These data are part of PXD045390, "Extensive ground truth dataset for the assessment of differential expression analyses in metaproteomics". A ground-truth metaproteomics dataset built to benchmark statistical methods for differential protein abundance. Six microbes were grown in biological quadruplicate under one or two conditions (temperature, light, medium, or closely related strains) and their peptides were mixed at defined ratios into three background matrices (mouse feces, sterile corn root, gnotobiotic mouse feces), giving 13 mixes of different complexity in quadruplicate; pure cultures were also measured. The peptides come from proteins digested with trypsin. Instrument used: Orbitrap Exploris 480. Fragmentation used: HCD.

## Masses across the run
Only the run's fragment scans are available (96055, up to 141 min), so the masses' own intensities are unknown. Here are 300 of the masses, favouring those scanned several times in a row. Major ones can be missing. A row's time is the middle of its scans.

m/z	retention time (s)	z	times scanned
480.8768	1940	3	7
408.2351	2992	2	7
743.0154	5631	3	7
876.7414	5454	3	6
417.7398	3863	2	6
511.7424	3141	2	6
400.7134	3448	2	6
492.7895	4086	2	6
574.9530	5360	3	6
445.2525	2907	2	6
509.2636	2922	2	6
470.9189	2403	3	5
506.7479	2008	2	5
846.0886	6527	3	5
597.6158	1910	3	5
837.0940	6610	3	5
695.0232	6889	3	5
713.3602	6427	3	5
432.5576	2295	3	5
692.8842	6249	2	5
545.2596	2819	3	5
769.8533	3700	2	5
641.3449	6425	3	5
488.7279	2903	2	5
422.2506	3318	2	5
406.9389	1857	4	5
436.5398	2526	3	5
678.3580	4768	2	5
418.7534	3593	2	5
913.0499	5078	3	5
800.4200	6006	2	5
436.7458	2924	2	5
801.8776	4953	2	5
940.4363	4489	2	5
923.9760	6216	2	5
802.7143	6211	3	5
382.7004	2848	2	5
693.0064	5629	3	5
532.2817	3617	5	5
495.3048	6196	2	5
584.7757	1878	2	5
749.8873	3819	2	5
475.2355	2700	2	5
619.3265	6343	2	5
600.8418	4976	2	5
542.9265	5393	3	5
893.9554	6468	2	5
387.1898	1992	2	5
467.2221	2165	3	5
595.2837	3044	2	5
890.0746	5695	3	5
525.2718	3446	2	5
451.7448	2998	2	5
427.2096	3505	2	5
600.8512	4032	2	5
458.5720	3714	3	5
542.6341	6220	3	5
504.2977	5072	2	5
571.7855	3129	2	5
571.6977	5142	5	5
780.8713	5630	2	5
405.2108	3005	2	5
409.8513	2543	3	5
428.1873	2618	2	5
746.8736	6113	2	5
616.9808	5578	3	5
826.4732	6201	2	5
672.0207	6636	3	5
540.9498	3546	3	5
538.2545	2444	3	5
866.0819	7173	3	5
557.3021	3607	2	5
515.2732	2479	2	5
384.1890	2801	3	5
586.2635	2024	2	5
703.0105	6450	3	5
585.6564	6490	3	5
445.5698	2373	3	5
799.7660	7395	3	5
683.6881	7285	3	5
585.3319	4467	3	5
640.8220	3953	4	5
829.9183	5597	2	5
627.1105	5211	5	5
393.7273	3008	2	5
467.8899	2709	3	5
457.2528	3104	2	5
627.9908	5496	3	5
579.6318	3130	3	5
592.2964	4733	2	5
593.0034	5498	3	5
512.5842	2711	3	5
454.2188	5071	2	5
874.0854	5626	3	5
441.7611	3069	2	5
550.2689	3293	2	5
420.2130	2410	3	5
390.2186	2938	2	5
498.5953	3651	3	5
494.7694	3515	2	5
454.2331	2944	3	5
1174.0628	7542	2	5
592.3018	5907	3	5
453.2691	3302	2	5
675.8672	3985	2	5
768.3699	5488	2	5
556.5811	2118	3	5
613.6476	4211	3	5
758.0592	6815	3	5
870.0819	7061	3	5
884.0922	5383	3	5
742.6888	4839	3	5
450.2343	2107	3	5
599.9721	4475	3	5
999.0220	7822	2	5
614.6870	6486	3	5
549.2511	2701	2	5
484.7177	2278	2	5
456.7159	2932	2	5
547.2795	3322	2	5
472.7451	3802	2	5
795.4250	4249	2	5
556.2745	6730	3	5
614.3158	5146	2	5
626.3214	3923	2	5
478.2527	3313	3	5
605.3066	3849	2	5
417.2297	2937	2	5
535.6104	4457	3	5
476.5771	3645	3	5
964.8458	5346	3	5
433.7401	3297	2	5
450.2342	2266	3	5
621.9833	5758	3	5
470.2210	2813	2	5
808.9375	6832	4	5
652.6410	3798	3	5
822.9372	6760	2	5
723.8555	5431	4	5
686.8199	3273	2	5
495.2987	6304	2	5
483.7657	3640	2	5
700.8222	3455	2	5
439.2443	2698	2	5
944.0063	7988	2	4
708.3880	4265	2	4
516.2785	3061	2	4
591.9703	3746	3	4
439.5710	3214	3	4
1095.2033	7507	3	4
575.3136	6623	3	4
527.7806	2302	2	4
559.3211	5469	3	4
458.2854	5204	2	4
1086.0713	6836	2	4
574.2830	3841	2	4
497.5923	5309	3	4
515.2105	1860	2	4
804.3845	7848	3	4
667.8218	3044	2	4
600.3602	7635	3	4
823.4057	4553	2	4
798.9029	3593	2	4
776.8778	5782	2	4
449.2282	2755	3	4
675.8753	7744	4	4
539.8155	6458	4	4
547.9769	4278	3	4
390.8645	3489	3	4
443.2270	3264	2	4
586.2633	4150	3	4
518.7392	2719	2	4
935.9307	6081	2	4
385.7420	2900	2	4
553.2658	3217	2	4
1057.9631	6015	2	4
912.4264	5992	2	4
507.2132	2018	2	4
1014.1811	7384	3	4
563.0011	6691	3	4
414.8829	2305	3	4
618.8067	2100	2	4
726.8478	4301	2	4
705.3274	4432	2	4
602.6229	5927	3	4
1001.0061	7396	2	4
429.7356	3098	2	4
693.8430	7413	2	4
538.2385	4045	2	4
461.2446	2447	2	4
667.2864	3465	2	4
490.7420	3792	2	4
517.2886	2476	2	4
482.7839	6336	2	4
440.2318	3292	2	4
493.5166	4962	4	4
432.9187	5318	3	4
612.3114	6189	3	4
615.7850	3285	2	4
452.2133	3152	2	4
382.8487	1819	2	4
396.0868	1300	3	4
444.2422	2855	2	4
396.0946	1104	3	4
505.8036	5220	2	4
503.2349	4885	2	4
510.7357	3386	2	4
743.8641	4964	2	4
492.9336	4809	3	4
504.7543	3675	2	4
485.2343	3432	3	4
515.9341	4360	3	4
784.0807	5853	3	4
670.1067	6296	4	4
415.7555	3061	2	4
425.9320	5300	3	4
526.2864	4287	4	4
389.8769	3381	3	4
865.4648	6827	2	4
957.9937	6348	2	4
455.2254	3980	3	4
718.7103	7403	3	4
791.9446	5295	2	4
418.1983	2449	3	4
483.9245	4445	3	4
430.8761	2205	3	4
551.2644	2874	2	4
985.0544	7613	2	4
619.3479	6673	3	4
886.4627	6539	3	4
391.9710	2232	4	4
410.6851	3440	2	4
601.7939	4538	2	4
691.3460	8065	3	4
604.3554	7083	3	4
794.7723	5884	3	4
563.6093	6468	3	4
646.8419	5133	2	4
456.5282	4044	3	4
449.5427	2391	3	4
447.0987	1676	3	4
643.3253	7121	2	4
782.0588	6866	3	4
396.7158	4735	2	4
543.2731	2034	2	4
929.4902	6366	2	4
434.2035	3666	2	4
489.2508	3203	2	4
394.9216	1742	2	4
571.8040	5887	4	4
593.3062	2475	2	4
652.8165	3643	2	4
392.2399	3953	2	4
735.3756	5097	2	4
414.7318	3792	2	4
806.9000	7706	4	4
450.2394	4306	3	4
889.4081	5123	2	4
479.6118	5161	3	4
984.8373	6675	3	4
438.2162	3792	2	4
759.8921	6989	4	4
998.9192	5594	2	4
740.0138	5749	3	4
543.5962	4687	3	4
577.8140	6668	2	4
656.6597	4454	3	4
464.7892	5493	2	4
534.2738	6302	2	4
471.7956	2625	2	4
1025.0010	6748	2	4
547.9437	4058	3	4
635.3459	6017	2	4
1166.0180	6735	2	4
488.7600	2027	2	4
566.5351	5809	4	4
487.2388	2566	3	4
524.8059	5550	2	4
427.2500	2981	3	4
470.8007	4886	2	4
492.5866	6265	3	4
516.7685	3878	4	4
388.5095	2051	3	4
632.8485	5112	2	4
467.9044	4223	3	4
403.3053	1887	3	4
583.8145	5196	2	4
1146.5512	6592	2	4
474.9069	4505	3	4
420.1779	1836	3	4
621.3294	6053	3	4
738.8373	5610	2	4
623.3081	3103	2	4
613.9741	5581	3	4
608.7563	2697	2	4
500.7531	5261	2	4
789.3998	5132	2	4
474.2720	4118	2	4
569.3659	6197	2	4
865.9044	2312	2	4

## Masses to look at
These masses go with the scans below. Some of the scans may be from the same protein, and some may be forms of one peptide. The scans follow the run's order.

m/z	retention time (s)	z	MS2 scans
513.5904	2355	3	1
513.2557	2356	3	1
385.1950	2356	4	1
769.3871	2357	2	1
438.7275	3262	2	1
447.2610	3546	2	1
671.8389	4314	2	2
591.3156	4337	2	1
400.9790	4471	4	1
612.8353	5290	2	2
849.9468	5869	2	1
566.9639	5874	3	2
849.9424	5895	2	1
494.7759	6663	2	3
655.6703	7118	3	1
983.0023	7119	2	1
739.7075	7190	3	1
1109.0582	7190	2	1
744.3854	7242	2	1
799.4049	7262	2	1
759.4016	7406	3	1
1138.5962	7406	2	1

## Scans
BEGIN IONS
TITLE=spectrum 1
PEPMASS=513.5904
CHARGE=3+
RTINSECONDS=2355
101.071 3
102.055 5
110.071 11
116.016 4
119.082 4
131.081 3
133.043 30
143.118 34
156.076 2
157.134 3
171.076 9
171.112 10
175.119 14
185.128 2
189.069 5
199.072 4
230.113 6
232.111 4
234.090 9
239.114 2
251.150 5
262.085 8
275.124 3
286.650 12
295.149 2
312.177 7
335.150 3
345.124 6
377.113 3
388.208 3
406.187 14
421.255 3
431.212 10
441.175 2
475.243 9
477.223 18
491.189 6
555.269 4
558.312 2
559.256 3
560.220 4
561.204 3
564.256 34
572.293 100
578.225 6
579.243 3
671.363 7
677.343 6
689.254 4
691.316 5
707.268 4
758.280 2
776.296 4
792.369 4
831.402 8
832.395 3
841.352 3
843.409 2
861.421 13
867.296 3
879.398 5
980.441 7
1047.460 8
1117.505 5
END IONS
Marked peaks: {"imm. H": 110.07, "imm. C(cam)": 133.04, "a2": 143.12, "b2": 171.11, "y1": 175.12, "internal-SAA": 230.11, "y4^2": 239.11, "y2": 335.15, "internal-LHH": 388.21, "y3": 406.19, "b4": 421.26, "b8^2": 431.21, "internal-HTSD": 441.18, "y4": 477.22, "b5": 558.31, "y10^2": 559.26, "y5": 564.26, "y6": 677.34, "y7": 792.37, "b8-H2O": 843.41, "b8": 861.42, "y8": 879.40, "y9": 980.44, "y10": 1117.51}
Candidate: AVLHHTSDLSAAC[Carbamidomethyl]R picked at isotope +1
Assignment confidence: 0.99

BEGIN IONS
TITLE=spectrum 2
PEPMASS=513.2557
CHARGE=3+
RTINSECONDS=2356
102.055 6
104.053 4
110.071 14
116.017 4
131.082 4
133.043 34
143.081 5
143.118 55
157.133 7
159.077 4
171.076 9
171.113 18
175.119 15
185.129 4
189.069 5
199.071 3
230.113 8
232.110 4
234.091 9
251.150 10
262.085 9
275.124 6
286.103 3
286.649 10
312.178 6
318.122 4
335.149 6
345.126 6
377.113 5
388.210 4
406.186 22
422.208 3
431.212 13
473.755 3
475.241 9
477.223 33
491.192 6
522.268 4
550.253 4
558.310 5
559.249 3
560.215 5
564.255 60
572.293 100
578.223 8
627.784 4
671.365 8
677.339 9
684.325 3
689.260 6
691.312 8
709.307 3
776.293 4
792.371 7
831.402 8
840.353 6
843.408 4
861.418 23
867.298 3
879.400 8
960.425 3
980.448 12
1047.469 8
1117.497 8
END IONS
Marked peaks: {"imm. H": 110.07, "internal-SA-CO": 131.08, "imm. C(cam)": 133.04, "internal-AA": 143.08, "a2": 143.12, "internal-SA": 159.08, "b2": 171.11, "y1": 175.12, "internal-SAA": 230.11, "internal-LH": 251.15, "internal-HH": 275.12, "y2-NH3": 318.12, "y2": 335.15, "internal-LHH": 388.21, "y3": 406.19, "b8-H2O^2": 422.21, "b8^2": 431.21, "y4": 477.22, "b10-H2O^2": 522.27, "y10-H2O^2": 550.25, "b5": 558.31, "y10^2": 559.25, "y5": 564.26, "y11^2": 627.78, "y6": 677.34, "y12^2": 684.33, "y7": 792.37, "b8-H2O": 843.41, "b8": 861.42, "y8": 879.40, "y9": 980.45, "y10": 1117.50}
Candidate: AVLHHTSDLSAAC[Carbamidomethyl]R
Assignment confidence: 0.99
Probably mixed in: C[Carbamidomethyl]TTQSEC[Carbamidomethyl]VPYHR/3 at m/z 513.22, with b2 262.09, y2 312.18, y3 475.24, b4 491.19, y4 572.29, b5 578.22, y5 671.37, b7 867.30, y8 1047.47

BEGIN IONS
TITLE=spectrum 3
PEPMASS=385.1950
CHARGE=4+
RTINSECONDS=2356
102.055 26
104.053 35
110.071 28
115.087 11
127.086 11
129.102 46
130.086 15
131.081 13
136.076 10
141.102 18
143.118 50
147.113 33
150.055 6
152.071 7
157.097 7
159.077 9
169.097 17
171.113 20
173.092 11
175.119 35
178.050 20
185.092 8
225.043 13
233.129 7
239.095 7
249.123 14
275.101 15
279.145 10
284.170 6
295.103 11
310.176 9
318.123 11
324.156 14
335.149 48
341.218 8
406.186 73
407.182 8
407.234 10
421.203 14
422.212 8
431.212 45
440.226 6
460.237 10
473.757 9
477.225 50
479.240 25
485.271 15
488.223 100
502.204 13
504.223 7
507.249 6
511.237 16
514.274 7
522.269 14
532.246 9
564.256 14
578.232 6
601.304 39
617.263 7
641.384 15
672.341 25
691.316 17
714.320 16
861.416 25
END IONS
Same neutral mass as scan 2, at another charge and at about the same time. Shared peaks include scan 2's b2, b8, b8^2, y1, y2, y3, y4 and y5.
Marked peaks: {"imm. H": 110.07, "a2": 143.12, "b2": 171.11, "y1": 175.12, "y2-NH3": 318.12, "y2": 335.15, "y3": 406.19, "b8-H2O^2": 422.21, "b8^2": 431.21, "y4": 477.23, "b10-H2O^2": 522.27, "y5": 564.26, "b8": 861.42}
Candidate: AVLHHTSDLSAAC[Carbamidomethyl]R
Assignment confidence: 0.99

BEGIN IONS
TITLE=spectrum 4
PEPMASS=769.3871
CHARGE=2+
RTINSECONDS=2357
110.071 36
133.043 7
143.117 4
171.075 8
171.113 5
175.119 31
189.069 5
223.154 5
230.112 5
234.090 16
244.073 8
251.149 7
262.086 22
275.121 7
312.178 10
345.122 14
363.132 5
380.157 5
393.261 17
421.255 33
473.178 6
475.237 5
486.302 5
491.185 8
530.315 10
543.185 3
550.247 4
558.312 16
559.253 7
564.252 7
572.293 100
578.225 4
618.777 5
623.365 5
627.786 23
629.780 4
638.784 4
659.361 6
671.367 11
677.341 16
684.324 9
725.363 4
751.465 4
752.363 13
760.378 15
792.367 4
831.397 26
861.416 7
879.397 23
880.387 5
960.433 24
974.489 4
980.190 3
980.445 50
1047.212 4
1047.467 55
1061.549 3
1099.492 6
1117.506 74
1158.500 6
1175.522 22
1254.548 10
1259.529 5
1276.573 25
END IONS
Same neutral mass as scan 3, in a different charge state and at about the same time. The peaks in common include scan 3's b2, b8, y1 and y5.
Marked peaks: {"imm. H": 110.07, "imm. C(cam)": 133.04, "a2": 143.12, "b2": 171.11, "y1": 175.12, "internal-LH-CO": 223.15, "internal-SAA": 230.11, "internal-LH": 251.15, "a4": 393.26, "b4": 421.26, "a5": 530.32, "y10-H2O^2": 550.25, "b5": 558.31, "y10^2": 559.25, "y5": 564.25, "y11-H2O^2": 618.78, "y11^2": 627.79, "b6": 659.36, "y6": 677.34, "y12^2": 684.32, "p-H2O^2": 760.38, "y7": 792.37, "b8": 861.42, "y8": 879.40, "b9": 974.49, "y9": 980.45, "b10": 1061.55, "y10-H2O": 1099.49, "y10": 1117.51, "y11": 1254.55}
Candidate: AVLHHTSDLSAAC[Carbamidomethyl]R
Assignment confidence: 0.90
Probably mixed in: C[Carbamidomethyl]TTQSEC[Carbamidomethyl]VPYHR/2 at m/z 769.33, with b2 262.09, y2 312.18, b3 363.13, y3 475.24, y4 572.29, b5 578.23, y6 831.40, y7 960.43, y8 1047.47, y9 1175.52, y10 1276.57

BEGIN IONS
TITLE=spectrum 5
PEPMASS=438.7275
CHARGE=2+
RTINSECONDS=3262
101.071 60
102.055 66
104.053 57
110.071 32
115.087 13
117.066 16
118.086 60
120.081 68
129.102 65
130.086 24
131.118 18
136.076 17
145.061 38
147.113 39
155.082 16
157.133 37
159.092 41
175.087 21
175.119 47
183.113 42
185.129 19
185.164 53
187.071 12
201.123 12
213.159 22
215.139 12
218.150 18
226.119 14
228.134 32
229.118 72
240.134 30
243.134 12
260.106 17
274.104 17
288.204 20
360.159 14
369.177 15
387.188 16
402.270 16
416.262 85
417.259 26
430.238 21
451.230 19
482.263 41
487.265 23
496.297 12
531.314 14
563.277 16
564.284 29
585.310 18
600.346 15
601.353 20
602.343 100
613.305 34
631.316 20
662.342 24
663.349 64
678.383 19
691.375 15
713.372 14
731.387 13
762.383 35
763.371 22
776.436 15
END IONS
Marked peaks: {"imm. E": 102.06, "a2": 117.07, "b2": 145.06, "imm. W": 159.09, "y1": 175.12, "b3": 274.10, "y2": 288.20, "y4": 416.26, "y5-NH3": 585.31, "y5": 602.34, "y6-H2O": 713.37, "y6": 731.39}
Candidate: SGEWGAIR picked at isotope +1
Assignment confidence: 0.90

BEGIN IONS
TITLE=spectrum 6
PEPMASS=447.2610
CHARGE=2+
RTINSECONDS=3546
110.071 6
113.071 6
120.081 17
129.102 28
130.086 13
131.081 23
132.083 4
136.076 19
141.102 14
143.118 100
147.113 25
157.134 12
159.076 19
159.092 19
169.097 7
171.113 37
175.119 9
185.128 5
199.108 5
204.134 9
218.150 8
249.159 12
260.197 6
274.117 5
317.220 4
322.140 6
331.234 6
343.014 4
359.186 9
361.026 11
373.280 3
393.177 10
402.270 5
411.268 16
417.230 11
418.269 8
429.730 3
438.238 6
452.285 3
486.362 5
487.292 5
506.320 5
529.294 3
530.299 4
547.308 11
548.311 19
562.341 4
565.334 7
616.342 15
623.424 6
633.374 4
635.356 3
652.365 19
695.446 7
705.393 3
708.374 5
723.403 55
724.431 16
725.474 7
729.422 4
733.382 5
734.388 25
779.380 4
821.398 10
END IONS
Marked peaks: {"y1-H2O": 129.10, "y1-NH3": 130.09, "imm. Y": 136.08, "a2": 143.12, "y1": 147.11, "internal-IA-CO": 157.13, "b2": 171.11, "internal-IA": 185.13, "y2": 218.15, "internal-ASY": 322.14, "y3": 331.23, "internal-ASYA": 393.18, "y4": 402.27, "y5-NH3": 548.31, "y5": 565.33, "y6": 652.37, "y7-H2O": 705.39, "y7": 723.40}
Candidate: GIASYALAK
Assignment confidence: 0.90
Probably mixed in: ASWETLGK/2 at m/z 446.23, with b2 159.08, y2 204.13, y3 317.22, y4 418.27, y5 547.31, y6 733.38

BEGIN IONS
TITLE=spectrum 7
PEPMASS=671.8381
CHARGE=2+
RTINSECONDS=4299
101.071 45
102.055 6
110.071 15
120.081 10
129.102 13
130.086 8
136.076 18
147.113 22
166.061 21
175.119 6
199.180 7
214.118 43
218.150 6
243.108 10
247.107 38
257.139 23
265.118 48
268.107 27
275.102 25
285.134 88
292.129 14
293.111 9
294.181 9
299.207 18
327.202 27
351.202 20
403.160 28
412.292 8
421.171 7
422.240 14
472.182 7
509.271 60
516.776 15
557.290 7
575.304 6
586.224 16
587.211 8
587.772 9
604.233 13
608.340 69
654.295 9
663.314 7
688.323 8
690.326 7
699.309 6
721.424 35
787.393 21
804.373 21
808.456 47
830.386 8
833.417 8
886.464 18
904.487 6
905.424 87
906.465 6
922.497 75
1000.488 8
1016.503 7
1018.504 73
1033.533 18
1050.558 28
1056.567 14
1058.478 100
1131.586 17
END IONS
Marked peaks: {"imm. Q": 101.07, "a1": 102.06, "imm. F": 120.08, "y1-H2O": 129.10, "y1-NH3": 130.09, "imm. Y": 136.08, "y1": 147.11, "internal-QN": 243.11, "a2": 265.12, "b2-H2O": 275.10, "internal-YQ": 292.13, "b2": 293.11, "y2": 294.18, "y3": 351.20, "b3-H2O": 403.16, "b3": 421.17, "y4": 422.24, "y5": 509.27, "y10-H2O^2": 516.78, "b5-H2O": 604.23, "y6": 608.34, "y7": 721.42, "y8": 808.46, "y9-H2O": 904.49, "y9": 922.50, "y10-NH3": 1033.53, "y10": 1050.56}
Candidate: EYQNSIVSAGFK
Assignment confidence: 0.99

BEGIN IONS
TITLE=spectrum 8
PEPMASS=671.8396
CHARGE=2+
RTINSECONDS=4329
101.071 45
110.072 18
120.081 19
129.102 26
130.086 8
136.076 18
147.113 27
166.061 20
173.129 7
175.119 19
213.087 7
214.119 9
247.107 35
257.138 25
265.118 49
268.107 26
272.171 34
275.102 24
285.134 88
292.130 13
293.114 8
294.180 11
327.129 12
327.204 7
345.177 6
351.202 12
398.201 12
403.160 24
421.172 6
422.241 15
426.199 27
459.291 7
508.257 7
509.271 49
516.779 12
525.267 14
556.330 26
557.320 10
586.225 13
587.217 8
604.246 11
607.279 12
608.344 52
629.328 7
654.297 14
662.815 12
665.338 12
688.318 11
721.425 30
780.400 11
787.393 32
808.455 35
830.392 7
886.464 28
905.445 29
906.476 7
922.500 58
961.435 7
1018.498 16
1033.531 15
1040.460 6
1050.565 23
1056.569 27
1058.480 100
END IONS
Same precursor as scan 7 and at about the same time. The peaks in common include that scan's y3, y4, y5, y6, y7, y8, y9 and y10.
Marked peaks: {"imm. Q": 101.07, "imm. F": 120.08, "y1-H2O": 129.10, "y1-NH3": 130.09, "imm. Y": 136.08, "y1": 147.11, "a2": 265.12, "b2-H2O": 275.10, "b2": 293.11, "y2": 294.18, "y3": 351.20, "b3-H2O": 403.16, "b3": 421.17, "y4": 422.24, "y5": 509.27, "y10-H2O^2": 516.78, "y6": 608.34, "y7": 721.43, "y8": 808.46, "y9": 922.50, "y10-NH3": 1033.53, "y10": 1050.57}
Candidate: EYQNSIVSAGFK
Assignment confidence: 0.90

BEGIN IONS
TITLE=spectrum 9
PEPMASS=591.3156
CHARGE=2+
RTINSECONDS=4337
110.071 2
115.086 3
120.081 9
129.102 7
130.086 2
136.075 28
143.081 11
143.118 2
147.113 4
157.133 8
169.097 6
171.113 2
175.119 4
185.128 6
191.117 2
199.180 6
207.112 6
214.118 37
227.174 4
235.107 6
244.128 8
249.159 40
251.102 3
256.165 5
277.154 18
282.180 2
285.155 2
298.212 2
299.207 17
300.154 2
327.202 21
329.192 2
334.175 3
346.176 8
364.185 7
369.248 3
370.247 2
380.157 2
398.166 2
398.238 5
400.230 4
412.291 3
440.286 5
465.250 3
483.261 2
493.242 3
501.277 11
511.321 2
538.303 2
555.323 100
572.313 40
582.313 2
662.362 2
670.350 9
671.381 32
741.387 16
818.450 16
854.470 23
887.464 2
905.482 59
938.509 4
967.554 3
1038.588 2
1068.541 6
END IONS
Marked peaks: {"imm. F": 120.08, "imm. Y": 136.08, "internal-VA-CO": 143.12, "internal-VA": 171.11, "internal-SF-CO": 207.11, "internal-SF": 235.11, "y2": 244.13, "a2": 249.16, "internal-YS": 251.10, "b2": 277.15, "internal-ATR": 329.19, "internal-SFV": 334.18, "b3-H2O": 346.18, "b3": 364.19, "y3": 400.23, "y4-H2O": 483.26, "b4-H2O": 493.24, "y4": 501.28, "y5": 572.31, "p-H2O^2": 582.31, "y6": 671.38, "y7": 818.45, "y8-H2O": 887.46, "y8": 905.48, "b8": 938.51, "y9": 1068.54}
Candidate: LYSFVATRPQ
Assignment confidence: 0.90
Probably mixed in: AAAILADPPSVR/2 at m/z 590.84, with b2 143.08, y1 175.12, b3 214.12, b4 327.20, b5 440.29, b6 511.32, y5 555.32, y6 670.35, y7 741.39, y8 854.47, y9 967.55, y10 1038.59

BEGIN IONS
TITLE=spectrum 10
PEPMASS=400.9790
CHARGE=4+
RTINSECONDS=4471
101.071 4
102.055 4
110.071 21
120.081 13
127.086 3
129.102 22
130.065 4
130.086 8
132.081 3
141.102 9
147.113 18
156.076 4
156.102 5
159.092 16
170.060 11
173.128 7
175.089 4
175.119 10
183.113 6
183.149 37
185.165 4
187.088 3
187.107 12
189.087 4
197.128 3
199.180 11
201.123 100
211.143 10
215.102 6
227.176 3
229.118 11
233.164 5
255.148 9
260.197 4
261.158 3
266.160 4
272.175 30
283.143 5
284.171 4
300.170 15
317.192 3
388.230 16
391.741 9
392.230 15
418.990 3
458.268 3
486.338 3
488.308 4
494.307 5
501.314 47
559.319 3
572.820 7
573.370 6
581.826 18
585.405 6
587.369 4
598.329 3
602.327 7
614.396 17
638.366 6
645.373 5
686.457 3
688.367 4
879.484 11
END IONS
Marked peaks: {"imm. H": 110.07, "imm. F": 120.08, "y1-H2O": 129.10, "y1-NH3": 130.09, "y1": 147.11, "a2": 201.12, "b2": 229.12, "y2-H2O": 266.16, "y2": 284.17, "y11^3": 458.27, "y4": 494.31, "y9-H2O^2": 572.82, "y9^2": 581.83, "y10^2": 638.37}
Candidate: DLPIFLDRHPLHK
Assignment confidence: 0.95

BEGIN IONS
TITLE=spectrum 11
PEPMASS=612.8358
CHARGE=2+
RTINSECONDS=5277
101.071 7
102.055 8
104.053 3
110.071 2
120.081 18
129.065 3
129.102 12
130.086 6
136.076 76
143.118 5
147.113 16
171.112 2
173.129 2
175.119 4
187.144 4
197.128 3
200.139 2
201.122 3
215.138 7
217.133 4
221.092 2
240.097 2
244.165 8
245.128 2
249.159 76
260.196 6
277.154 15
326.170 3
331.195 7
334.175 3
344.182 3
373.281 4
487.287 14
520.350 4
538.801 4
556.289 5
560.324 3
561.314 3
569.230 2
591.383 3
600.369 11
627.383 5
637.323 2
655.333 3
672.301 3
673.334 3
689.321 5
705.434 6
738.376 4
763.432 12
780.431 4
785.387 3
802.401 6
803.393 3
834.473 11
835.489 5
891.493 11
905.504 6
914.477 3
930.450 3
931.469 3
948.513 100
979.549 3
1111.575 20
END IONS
Marked peaks: {"imm. E": 102.06, "imm. F": 120.08, "y1-H2O": 129.10, "y1-NH3": 130.09, "imm. Y": 136.08, "y1": 147.11, "internal-YG": 221.09, "a2": 249.16, "y2": 260.20, "b2": 277.15, "b3": 334.18, "y3": 373.28, "y4": 520.35, "y10^2": 556.29, "y5": 591.38, "y6": 705.43, "y7": 834.47, "y8": 891.49, "y9": 948.51, "y10": 1111.58}
Candidate: LYGGENAFLLK
Assignment confidence: 0.99
Probably mixed in: LTELSEEQAAYIGVSPK/3 at m/z 612.32, with b2 215.14, y2 244.17, y3 331.20, b3 344.18, y5 487.29, y6 600.37, y7 763.43, y9 905.50

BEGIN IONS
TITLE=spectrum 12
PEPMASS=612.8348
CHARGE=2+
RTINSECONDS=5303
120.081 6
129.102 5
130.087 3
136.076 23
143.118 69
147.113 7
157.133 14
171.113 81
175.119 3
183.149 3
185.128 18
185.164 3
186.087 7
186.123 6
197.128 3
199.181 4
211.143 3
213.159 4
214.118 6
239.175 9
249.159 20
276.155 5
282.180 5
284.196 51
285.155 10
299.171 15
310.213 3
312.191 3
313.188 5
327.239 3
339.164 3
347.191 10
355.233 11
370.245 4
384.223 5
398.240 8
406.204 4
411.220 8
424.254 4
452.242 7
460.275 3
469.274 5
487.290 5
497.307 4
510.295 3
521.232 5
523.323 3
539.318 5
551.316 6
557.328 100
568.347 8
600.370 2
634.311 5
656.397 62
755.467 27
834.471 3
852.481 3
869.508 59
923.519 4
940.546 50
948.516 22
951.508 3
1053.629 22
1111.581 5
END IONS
Same precursor as scan 11 and at about the same time. Shared peaks include scan 11's y1, y7, y9 and y10.
Marked peaks: {"imm. F": 120.08, "y1-H2O": 129.10, "y1-NH3": 130.09, "imm. Y": 136.08, "y1": 147.11, "a2": 249.16, "y7": 834.47, "y9": 948.52, "y10": 1111.58}
Candidate: LYGGENAFLLK
Assignment confidence: 0.90
Probably mixed in: AVLANVVPLAEK/2 at m/z 612.37, with b2 171.11, y2 276.16, b3 284.20, y3 347.19, b4 355.23, y4 460.28, b5 469.27, y5 557.33, b6 568.35, y6 656.40, y7 755.47, y8 869.51, y9 940.55, y10 1053.63

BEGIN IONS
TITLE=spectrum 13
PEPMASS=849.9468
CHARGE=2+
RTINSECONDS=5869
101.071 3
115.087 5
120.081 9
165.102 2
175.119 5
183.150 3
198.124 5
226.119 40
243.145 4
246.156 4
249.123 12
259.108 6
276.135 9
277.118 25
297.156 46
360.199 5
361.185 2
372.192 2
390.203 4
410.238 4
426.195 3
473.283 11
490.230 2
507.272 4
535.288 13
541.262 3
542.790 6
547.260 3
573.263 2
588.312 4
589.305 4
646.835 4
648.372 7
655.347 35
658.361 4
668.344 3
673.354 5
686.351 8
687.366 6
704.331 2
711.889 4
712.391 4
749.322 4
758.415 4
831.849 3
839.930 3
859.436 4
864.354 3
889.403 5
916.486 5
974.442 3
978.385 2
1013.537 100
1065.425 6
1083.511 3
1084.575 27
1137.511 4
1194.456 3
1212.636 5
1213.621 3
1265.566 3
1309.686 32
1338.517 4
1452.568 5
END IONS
Marked peaks: {"imm. Q": 101.07, "imm. F": 120.08, "y1": 175.12, "internal-PQ-CO": 198.12, "internal-PQ": 226.12, "a2": 249.12, "b2-H2O": 259.11, "b2": 277.12, "internal-PQA": 297.16, "y4": 360.20, "b3-H2O": 372.19, "b3": 390.20, "internal-LPQA": 410.24, "y5": 473.28, "y11^2": 507.27, "internal-PGTAVD": 541.26, "y12^2": 542.79, "y6": 588.31, "y14-NH3^2": 646.84, "y14^2": 655.35, "a6": 658.36, "b6-H2O": 668.34, "b6": 686.35, "y15^2": 711.89, "y15^2 M+1": 712.39, "y8": 758.42, "y10": 916.49, "y11": 1013.54, "y12": 1084.58, "y13": 1212.64, "y14": 1309.69}
Candidate: EFLPQAPGTAVDIGAGR
Assignment confidence: 0.99

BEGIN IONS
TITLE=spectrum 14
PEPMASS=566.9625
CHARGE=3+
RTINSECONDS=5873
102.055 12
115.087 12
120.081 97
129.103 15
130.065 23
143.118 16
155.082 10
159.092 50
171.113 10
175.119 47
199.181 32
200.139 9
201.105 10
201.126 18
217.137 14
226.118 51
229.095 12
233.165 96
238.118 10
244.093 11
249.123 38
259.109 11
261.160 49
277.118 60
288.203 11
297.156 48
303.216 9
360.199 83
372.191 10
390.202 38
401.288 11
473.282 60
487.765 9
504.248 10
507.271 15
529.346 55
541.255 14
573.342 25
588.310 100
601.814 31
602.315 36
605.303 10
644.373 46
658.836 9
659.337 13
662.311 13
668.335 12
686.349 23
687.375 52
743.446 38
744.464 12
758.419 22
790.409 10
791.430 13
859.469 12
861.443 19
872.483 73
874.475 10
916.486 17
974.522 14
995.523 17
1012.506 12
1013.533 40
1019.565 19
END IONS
The same neutral mass as scan 13, at another charge and at about the same time. Recurring here: that scan's y1, y4, y5, y6, y8, y10, y11 and y11^2.
Marked peaks: {"a1": 102.06, "imm. F": 120.08, "internal-AV-CO": 143.12, "internal-PG": 155.08, "internal-AV": 171.11, "y1": 175.12, "internal-PQ": 226.12, "a2": 249.12, "b2-H2O": 259.11, "b2": 277.12, "internal-PQA": 297.16, "y4": 360.20, "b3-H2O": 372.19, "b3": 390.20, "y5": 473.28, "y11^2": 507.27, "y6": 588.31, "b6-H2O": 668.34, "b6": 686.35, "y7": 687.38, "y8": 758.42, "y9": 859.47, "y10": 916.49, "y11-H2O": 995.52, "b10": 1012.51, "y11": 1013.53}
Candidate: EFLPQAPGTAVDIGAGR
Assignment confidence: 0.99
Probably mixed in: FLENLGSWNPMLAKDDEKR/4 at m/z 566.53, with b2 261.16, y2 303.22, b4 504.25, y5 662.31, y6 790.41, y7 861.44, y8 974.52

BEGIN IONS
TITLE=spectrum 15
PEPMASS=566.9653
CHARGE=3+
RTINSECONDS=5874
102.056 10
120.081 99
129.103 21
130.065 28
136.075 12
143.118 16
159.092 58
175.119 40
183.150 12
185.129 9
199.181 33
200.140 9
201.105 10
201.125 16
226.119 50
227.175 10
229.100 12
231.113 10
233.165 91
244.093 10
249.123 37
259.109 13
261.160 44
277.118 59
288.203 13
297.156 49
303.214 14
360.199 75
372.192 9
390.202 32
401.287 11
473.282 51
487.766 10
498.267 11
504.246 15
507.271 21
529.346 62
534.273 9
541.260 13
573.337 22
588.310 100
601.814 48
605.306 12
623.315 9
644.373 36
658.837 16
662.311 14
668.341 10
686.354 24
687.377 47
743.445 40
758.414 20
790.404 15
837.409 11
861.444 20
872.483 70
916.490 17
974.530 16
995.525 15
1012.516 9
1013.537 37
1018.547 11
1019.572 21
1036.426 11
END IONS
The same neutral mass as scan 13, in a different charge state and at about the same time. Shared peaks include scan 13's y1, y4, y5, y6, y8, y10, y11 and y11^2.
Marked peaks: {"a1": 102.06, "imm. F": 120.08, "y1": 175.12, "internal-PQ": 226.12, "a2": 249.12, "b2-H2O": 259.11, "b2": 277.12, "internal-PQA": 297.16, "y4": 360.20, "b3-H2O": 372.19, "b3": 390.20, "y5": 473.28, "y11-H2O^2": 498.27, "y11^2": 507.27, "y12-NH3^2": 534.27, "internal-PGTAVD": 541.26, "y6": 588.31, "b6-H2O": 668.34, "b6": 686.35, "y7": 687.38, "y8": 758.41, "y10": 916.49, "y11-H2O": 995.53, "b10": 1012.52, "y11": 1013.54}
Candidate: EFLPQAPGTAVDIGAGR
Assignment confidence: 0.99
Probably mixed in: FLENLGSWNPMLAKDDEKR/4 at m/z 566.53, with b2 261.16, y2 303.21, b4 504.25, y5 662.31, y6 790.40, y7 861.44, y8 974.53

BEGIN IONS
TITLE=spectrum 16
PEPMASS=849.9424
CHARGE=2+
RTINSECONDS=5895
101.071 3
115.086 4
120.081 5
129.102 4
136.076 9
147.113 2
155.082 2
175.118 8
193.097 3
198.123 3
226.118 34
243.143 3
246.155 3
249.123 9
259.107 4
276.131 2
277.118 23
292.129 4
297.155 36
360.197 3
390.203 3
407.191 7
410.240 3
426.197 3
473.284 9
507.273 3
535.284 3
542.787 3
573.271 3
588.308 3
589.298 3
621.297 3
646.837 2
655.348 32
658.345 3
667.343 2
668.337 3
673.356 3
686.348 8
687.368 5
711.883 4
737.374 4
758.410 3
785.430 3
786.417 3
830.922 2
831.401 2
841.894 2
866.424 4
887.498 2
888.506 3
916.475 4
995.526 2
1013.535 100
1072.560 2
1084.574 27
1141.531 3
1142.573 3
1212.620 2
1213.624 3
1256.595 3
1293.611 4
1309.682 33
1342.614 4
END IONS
Same neutral mass as scan 15, in a different charge state and at about the same time. Shared peaks include that scan's y4, y5, y6, y7, y8, y10, y11 and y11^2.
Marked peaks: {"imm. Q": 101.07, "imm. F": 120.08, "internal-PG": 155.08, "y1": 175.12, "internal-PQ-CO": 198.12, "internal-PQ": 226.12, "a2": 249.12, "b2-H2O": 259.11, "b2": 277.12, "internal-PQA": 297.16, "y4": 360.20, "b3": 390.20, "internal-LPQA": 410.24, "y5": 473.28, "y11^2": 507.27, "y12^2": 542.79, "y6": 588.31, "y14-NH3^2": 646.84, "y14^2": 655.35, "b6-H2O": 668.34, "b6": 686.35, "y7": 687.37, "y15^2": 711.88, "y8": 758.41, "y16^2": 785.43, "y10": 916.48, "y11-H2O": 995.53, "y11": 1013.54, "y12": 1084.57, "y13": 1212.62, "y13 M+1": 1213.62, "y14": 1309.68}
Candidate: EFLPQAPGTAVDIGAGR
Assignment confidence: 0.99

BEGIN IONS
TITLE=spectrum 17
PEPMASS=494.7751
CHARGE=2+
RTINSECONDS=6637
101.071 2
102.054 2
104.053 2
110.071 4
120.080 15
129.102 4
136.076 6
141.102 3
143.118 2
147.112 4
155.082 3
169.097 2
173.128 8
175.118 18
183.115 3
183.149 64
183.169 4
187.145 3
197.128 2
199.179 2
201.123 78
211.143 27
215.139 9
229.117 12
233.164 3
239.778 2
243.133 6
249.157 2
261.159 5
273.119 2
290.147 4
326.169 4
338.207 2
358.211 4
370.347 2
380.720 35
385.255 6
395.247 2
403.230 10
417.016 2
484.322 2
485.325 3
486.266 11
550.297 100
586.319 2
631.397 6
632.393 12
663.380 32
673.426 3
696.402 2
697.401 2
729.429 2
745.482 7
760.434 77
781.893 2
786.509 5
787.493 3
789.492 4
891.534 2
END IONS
Marked peaks: {"imm. F": 120.08, "y1": 175.12, "internal-LP-CO": 183.15, "a2": 201.12, "internal-LP": 211.14, "b2": 229.12, "internal-IF-CO": 233.16, "internal-IF": 261.16, "y2-NH3": 273.12, "y2": 290.15, "b3": 326.17, "internal-PIF": 358.21, "y6^2": 380.72, "y3": 403.23, "p-NH3^2": 486.27, "y4": 550.30, "b5": 586.32, "y5": 663.38, "y6": 760.43}
Candidate: DLPIFLDR
Assignment confidence: 0.99

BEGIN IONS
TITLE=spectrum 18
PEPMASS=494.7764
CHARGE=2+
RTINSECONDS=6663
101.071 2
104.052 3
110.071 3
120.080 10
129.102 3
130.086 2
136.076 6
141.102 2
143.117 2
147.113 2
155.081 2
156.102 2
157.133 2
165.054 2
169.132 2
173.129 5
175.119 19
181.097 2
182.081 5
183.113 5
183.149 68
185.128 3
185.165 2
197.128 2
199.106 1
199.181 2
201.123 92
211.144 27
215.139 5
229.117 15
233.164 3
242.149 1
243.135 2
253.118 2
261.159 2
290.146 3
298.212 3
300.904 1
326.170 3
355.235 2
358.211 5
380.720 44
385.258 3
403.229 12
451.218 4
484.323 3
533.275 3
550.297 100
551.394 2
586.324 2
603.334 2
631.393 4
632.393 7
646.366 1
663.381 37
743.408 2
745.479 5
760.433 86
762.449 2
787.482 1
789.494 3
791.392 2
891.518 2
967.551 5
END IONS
The same precursor as scan 17 and at about the same time. Recurring here: that scan's b5, y1, y2, y3, y4, y5, y6 and y6^2.
Marked peaks: {"imm. F": 120.08, "y1": 175.12, "internal-LP-CO": 183.15, "a2": 201.12, "internal-LP": 211.14, "b2": 229.12, "internal-IF-CO": 233.16, "internal-IF": 261.16, "y2": 290.15, "b3": 326.17, "internal-PIF": 358.21, "y6^2": 380.72, "y3": 403.23, "y4-NH3": 533.28, "y4": 550.30, "b5": 586.32, "y5": 663.38, "y6-NH3": 743.41, "y6": 760.43}
Candidate: DLPIFLDR
Assignment confidence: 0.99

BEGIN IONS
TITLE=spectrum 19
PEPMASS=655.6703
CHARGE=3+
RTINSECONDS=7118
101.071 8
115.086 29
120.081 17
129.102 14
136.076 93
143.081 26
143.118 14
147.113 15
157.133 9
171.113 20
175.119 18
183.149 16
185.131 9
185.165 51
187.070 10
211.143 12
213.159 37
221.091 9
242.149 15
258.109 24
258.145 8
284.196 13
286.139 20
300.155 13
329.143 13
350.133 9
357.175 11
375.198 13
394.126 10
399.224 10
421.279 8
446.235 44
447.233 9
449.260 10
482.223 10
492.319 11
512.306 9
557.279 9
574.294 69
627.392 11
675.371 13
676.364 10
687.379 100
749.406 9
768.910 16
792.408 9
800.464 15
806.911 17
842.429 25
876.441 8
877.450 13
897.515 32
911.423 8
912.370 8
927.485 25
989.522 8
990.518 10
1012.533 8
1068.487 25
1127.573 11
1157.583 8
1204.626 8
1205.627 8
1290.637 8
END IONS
Marked peaks: {"imm. Q": 101.07, "imm. Y": 136.08, "y1": 175.12, "internal-PI-CO": 183.15, "a2": 185.17, "internal-DA": 187.07, "internal-PI": 211.14, "b2": 213.16, "internal-LQ": 242.15, "internal-LDA": 300.16, "internal-DAY": 350.13, "y3": 375.20, "internal-YDD": 394.13, "internal-VLDA": 399.22, "y4": 446.24, "y8^2": 449.26, "b5": 512.31, "y5": 574.29, "b6": 675.37, "y6": 687.38, "y7": 800.46, "y8": 897.52, "y9": 1012.53, "b9": 1068.49, "y10": 1127.57, "y11": 1290.64}
Candidate: LVLDAYYDDPILQAAER
Assignment confidence: 0.99
Probably mixed in: AADAVALFDVIETVDREK/3 at m/z 654.68, with b2 143.08, y1 147.11, b3 258.11, b4 329.14, y7 876.44, y8 989.52

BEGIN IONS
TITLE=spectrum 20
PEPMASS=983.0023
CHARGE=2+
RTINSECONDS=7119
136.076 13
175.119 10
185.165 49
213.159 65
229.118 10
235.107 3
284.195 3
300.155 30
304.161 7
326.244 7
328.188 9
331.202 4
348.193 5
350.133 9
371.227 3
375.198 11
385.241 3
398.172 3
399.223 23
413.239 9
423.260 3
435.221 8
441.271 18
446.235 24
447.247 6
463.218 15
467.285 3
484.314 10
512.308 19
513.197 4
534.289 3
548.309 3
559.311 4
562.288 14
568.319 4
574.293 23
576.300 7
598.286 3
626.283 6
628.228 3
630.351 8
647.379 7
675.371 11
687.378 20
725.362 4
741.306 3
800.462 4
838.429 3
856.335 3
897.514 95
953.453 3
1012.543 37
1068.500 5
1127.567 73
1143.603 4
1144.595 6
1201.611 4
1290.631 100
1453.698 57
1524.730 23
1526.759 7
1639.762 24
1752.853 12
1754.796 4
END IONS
The same neutral mass as scan 19, at another charge and at about the same time. The peaks in common include that scan's y4, y5, y6, y7, y8, y9, y10 and y11.
Marked peaks: {"imm. Y": 136.08, "y1": 175.12, "a2": 185.17, "b2": 213.16, "internal-LD": 229.12, "internal-AY": 235.11, "internal-LDA": 300.16, "y2": 304.16, "b3": 326.24, "internal-VLD": 328.19, "internal-DAY": 350.13, "y3": 375.20, "internal-AYY": 398.17, "internal-VLDA": 399.22, "b4-H2O": 423.26, "b4": 441.27, "y4": 446.24, "internal-LDAY": 463.22, "a5": 484.31, "b5": 512.31, "internal-DAYY": 513.20, "y5": 574.29, "a6": 647.38, "b6": 675.37, "y6": 687.38, "y7": 800.46, "b7": 838.43, "y8": 897.51, "b8": 953.45, "y9": 1012.54, "y10": 1127.57, "y11": 1290.63, "y12": 1453.70, "y13": 1524.73, "y14": 1639.76, "y15": 1752.85}
Candidate: LVLDAYYDDPILQAAER
Assignment confidence: 0.99

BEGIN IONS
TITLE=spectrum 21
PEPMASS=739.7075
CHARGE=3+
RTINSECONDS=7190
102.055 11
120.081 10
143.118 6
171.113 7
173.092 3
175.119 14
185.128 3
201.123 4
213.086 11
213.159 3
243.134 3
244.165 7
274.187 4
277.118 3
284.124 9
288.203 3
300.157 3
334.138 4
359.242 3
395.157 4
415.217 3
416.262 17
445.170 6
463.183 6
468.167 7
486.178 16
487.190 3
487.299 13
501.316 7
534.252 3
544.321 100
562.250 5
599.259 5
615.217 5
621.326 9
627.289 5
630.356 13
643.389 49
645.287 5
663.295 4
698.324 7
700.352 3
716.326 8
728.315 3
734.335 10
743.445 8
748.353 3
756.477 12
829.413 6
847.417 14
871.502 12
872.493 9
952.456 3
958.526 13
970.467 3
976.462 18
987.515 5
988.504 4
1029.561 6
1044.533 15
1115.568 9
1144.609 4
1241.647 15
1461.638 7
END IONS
Marked peaks: {"a1": 102.06, "imm. F": 120.08, "internal-TA": 173.09, "y1": 175.12, "internal-AL": 185.13, "internal-VT": 201.12, "internal-PD": 213.09, "internal-LV": 213.16, "internal-LE": 243.13, "internal-FE": 277.12, "internal-PDA": 284.12, "y2": 288.20, "b3": 334.14, "y3": 359.24, "internal-TALE": 415.22, "y4": 416.26, "b4-H2O": 445.17, "b4": 463.18, "y5": 487.30, "a5": 534.25, "y6": 544.32, "b5": 562.25, "y13^2": 621.33, "y7": 643.39, "b6-H2O": 645.29, "b6": 663.30, "b7-H2O": 716.33, "b7": 734.34, "y8": 756.48, "b8-H2O": 829.41, "b8": 847.42, "y9": 871.50, "y10": 958.53, "b9": 976.46, "y11": 1029.56, "y21^2": 1044.53, "y13": 1241.65, "b14": 1461.64}
Candidate: EGFEVTALEPDASDLVGAGAIR
Assignment confidence: 0.99

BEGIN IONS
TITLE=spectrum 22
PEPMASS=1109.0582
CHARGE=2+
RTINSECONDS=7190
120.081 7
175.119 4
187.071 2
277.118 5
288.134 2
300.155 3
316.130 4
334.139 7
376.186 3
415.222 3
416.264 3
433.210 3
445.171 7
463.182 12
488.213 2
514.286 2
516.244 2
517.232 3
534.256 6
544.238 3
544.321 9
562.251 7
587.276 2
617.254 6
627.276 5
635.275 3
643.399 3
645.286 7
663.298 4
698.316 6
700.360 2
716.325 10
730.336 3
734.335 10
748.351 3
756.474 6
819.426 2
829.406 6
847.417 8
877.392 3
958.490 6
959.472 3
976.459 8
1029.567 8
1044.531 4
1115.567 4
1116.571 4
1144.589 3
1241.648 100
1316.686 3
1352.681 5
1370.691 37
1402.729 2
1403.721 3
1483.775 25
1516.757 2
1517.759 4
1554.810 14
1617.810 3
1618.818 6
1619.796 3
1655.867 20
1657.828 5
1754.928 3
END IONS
The same neutral mass as scan 21, at another charge and at about the same time. Shared peaks include scan 21's b9, y1, y4, y6, y8, y11, y13 and y21^2.
Marked peaks: {"imm. F": 120.08, "y1": 175.12, "b2": 187.07, "internal-FE": 277.12, "b3-H2O": 316.13, "b3": 334.14, "internal-FEV": 376.19, "y4": 416.26, "internal-GFEV": 433.21, "b4-H2O": 445.17, "b4": 463.18, "a5": 534.26, "b5-H2O": 544.24, "y6": 544.32, "b5": 562.25, "b6-H2O": 645.29, "b6": 663.30, "b7-H2O": 716.33, "b7": 734.34, "y8": 756.47, "y17-H2O^2": 819.43, "b8-H2O": 829.41, "b8": 847.42, "b9": 976.46, "y11": 1029.57, "y21^2": 1044.53, "y12": 1144.59, "y13": 1241.65, "y14-H2O": 1352.68, "y14": 1370.69, "y15": 1483.78, "y16": 1554.81, "y17": 1655.87, "y18": 1754.93}
Candidate: EGFEVTALEPDASDLVGAGAIR
Assignment confidence: 0.99

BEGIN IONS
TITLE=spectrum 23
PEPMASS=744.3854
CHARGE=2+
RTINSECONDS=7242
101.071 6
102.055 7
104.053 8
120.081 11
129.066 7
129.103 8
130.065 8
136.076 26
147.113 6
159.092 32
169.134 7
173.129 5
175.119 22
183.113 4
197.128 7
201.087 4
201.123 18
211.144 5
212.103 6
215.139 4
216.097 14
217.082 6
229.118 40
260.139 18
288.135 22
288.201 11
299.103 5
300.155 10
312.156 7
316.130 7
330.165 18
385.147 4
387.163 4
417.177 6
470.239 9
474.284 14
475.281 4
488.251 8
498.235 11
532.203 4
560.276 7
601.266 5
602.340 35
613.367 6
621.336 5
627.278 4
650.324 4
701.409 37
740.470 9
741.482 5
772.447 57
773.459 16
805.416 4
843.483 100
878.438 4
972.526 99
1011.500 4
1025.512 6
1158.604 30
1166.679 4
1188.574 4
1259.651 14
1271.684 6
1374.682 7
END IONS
Marked peaks: {"imm. Q": 101.07, "imm. E": 102.06, "imm. W": 159.09, "y1": 175.12, "internal-EA": 201.09, "a2": 201.12, "internal-DT": 217.08, "b2": 229.12, "internal-TW-CO": 260.14, "internal-TW": 288.14, "y2": 288.20, "b3-H2O": 312.16, "internal-WE": 316.13, "b3": 330.17, "internal-WEA": 387.16, "internal-TWE": 417.18, "y3": 474.28, "b4-H2O": 498.24, "internal-DTWE": 532.20, "y4": 602.34, "b5-H2O": 627.28, "y5": 701.41, "y6": 772.45, "y7": 843.48, "y8": 972.53, "y9": 1158.60, "y10": 1259.65, "y11": 1374.68}
Candidate: LDTWEAAVQWLR
Assignment confidence: 0.99

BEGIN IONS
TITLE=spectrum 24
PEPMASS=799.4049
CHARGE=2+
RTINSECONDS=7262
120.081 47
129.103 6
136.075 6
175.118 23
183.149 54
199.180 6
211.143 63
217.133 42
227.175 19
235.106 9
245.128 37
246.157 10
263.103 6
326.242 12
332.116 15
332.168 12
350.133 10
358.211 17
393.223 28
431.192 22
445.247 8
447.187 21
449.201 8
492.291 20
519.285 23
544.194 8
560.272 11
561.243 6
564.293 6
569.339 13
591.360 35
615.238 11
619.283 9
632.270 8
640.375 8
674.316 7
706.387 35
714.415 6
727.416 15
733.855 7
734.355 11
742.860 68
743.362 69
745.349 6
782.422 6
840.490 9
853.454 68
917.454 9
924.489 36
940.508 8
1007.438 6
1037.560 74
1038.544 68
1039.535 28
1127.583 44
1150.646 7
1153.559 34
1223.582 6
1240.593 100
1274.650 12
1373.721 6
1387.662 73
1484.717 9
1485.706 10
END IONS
Marked peaks: {"imm. F": 120.08, "y1": 175.12, "a2": 183.15, "b2": 211.14, "internal-PF-CO": 217.13, "internal-FS": 235.11, "internal-PF": 245.13, "y2": 246.16, "b3": 358.21, "y3": 393.22, "b4": 445.25, "internal-PFSD": 447.19, "y4": 492.29, "b5": 560.27, "y5": 591.36, "internal-PFSDNA": 632.27, "b6": 674.32, "y6": 706.39, "y13-H2O^2": 733.86, "y13-H2O^2 M+1": 734.36, "y13^2": 742.86, "y13^2 M+1": 743.36, "b7": 745.35, "y7": 853.45, "y8": 924.49, "b9": 1007.44, "y10": 1153.56, "y11": 1240.59, "y12": 1387.66, "y13": 1484.72}
Candidate: LPFSDNAFDVVFAR
Assignment confidence: 0.99
Probably mixed in: DFSVLPPEPTLLDR/2 at m/z 799.93, with b2 263.10, b3 350.13, b4 449.20, y6 714.42, y8 940.51, y9 1037.56, y10 1150.65

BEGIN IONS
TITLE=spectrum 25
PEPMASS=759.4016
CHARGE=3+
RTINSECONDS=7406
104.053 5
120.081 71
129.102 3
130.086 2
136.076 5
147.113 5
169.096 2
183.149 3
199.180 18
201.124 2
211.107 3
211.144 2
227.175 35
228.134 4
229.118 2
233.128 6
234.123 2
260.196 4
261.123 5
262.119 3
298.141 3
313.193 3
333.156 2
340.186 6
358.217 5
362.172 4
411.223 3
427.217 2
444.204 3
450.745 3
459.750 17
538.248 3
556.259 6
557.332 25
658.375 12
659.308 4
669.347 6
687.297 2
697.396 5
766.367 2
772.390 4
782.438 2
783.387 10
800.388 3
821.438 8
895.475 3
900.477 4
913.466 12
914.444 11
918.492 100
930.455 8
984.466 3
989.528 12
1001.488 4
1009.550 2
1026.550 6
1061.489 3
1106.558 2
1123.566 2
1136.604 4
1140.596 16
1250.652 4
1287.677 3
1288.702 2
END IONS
Marked peaks: {"imm. M": 104.05, "imm. F": 120.08, "y1-H2O": 129.10, "y1-NH3": 130.09, "imm. Y": 136.08, "y1": 147.11, "internal-AP": 169.10, "internal-PL-CO": 183.15, "a2": 199.18, "internal-PL": 211.14, "b2": 227.18, "internal-IN": 228.13, "internal-PY-CO": 233.13, "internal-NF-CO": 234.12, "y2": 260.20, "internal-PY": 261.12, "internal-NF": 262.12, "internal-PAE": 298.14, "internal-NFA": 333.16, "internal-PLE": 340.19, "b3": 358.22, "internal-PYT": 362.17, "y7^2": 411.22, "internal-PLES": 427.22, "y8-H2O^2": 450.75, "y8^2": 459.75, "internal-PLESE": 556.26, "y5": 557.33, "y6": 658.38, "internal-PLESEI": 669.35, "b6": 697.40, "y7": 821.44, "y8-H2O": 900.48, "b8": 913.47, "y8": 918.49, "y9": 989.53, "b9": 1026.55, "b10-NH3": 1123.57, "y10": 1136.60, "b10": 1140.60, "y11": 1250.65, "b11": 1287.68}
Candidate: LLMPLESEINFAPYTPAELK
Assignment confidence: 0.99

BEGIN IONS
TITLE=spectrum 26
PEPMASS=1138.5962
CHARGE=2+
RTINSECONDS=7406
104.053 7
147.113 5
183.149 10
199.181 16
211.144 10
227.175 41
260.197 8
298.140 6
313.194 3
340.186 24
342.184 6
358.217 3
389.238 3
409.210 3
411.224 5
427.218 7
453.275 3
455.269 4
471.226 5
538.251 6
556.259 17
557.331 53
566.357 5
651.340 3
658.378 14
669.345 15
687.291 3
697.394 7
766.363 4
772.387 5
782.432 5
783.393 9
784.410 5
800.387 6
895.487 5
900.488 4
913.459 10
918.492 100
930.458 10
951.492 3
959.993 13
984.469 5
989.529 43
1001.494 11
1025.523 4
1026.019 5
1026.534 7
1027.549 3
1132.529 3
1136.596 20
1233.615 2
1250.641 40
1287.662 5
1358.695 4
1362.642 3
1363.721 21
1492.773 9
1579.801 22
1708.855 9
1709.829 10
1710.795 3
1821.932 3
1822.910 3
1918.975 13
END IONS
Same neutral mass as scan 25, at another charge and at about the same time. Recurring here: scan 25's y1, y2, y5, y6, y8, y9, y10 and y11.
Marked peaks: {"imm. M": 104.05, "y1": 147.11, "internal-PL-CO": 183.15, "a2": 199.18, "internal-PL": 211.14, "b2": 227.18, "y2": 260.20, "internal-PAE": 298.14, "internal-PLE": 340.19, "internal-LMP": 342.18, "b3": 358.22, "y3": 389.24, "internal-PAEL": 411.22, "internal-PLES": 427.22, "b4": 455.27, "internal-MPLE": 471.23, "internal-PLESE": 556.26, "y5": 557.33, "y6": 658.38, "internal-PLESEI": 669.35, "b6": 697.39, "y8-H2O": 900.49, "b8": 913.46, "y8": 918.49, "y17-NH3^2": 951.49, "y17^2": 959.99, "y9": 989.53, "y18^2": 1025.52, "y18^2 M+1": 1026.02, "y10": 1136.60, "y11-NH3": 1233.62, "y11": 1250.64, "b11": 1287.66, "b12": 1358.70, "y12": 1363.72, "y13": 1492.77, "y14": 1579.80, "y15": 1708.86, "y16": 1821.93, "y17": 1918.98}
Candidate: LLMPLESEINFAPYTPAELK
Assignment confidence: 0.99

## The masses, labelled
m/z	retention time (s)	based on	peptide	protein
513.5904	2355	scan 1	AVLHHTSDLSAAC[Carbamidomethyl]R picked at isotope +1	Putative methyltransferase (Q7WYR7)
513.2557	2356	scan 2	AVLHHTSDLSAAC[Carbamidomethyl]R	Putative methyltransferase (Q7WYR7)
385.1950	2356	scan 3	AVLHHTSDLSAAC[Carbamidomethyl]R	Putative methyltransferase (Q7WYR7)
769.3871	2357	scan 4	AVLHHTSDLSAAC[Carbamidomethyl]R	Putative methyltransferase (Q7WYR7)
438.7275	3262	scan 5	SGEWGAIR picked at isotope +1	Putative methyltransferase (Q7WYR7)
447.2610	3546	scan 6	GIASYALAK	Putative methyltransferase (Q7WYR7)
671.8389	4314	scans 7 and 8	EYQNSIVSAGFK	Putative methyltransferase (Q7WYR7)
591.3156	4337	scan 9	LYSFVATRPQ	Putative methyltransferase (Q7WYR7)
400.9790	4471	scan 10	DLPIFLDRHPLHK	Putative methyltransferase (Q7WYR7)
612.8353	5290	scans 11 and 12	LYGGENAFLLK	Putative methyltransferase (Q7WYR7)
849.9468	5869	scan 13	EFLPQAPGTAVDIGAGR	Putative methyltransferase (Q7WYR7)
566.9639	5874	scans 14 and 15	EFLPQAPGTAVDIGAGR	Putative methyltransferase (Q7WYR7)
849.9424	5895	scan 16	EFLPQAPGTAVDIGAGR	Putative methyltransferase (Q7WYR7)
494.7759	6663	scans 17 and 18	DLPIFLDR	Putative methyltransferase (Q7WYR7)
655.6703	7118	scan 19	LVLDAYYDDPILQAAER	Putative methyltransferase (Q7WYR7)
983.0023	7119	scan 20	LVLDAYYDDPILQAAER	Putative methyltransferase (Q7WYR7)
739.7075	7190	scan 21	EGFEVTALEPDASDLVGAGAIR	Putative methyltransferase (Q7WYR7)
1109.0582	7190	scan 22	EGFEVTALEPDASDLVGAGAIR	Putative methyltransferase (Q7WYR7)
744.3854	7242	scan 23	LDTWEAAVQWLR	Putative methyltransferase (Q7WYR7)
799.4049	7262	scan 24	LPFSDNAFDVVFAR	Putative methyltransferase (Q7WYR7)
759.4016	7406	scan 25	LLMPLESEINFAPYTPAELK	Putative methyltransferase (Q7WYR7)
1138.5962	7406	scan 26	LLMPLESEINFAPYTPAELK	Putative methyltransferase (Q7WYR7)

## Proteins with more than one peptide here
- Scans 1, 2, 3, 4, 5, 6, 7, 8, 9, 10, 11, 12, 13, 14, 15, 16, 17, 18, 19, 20, 21, 22, 23, 24, 25 and 26: 14 peptides of Putative methyltransferase (RL0814, Q7WYR7, Rhizobium johnstonii). These scans cover residues 6-17, 25-41, 45-100, 120-147, 172-207, 211-230 and 271-280 of its 280 residues.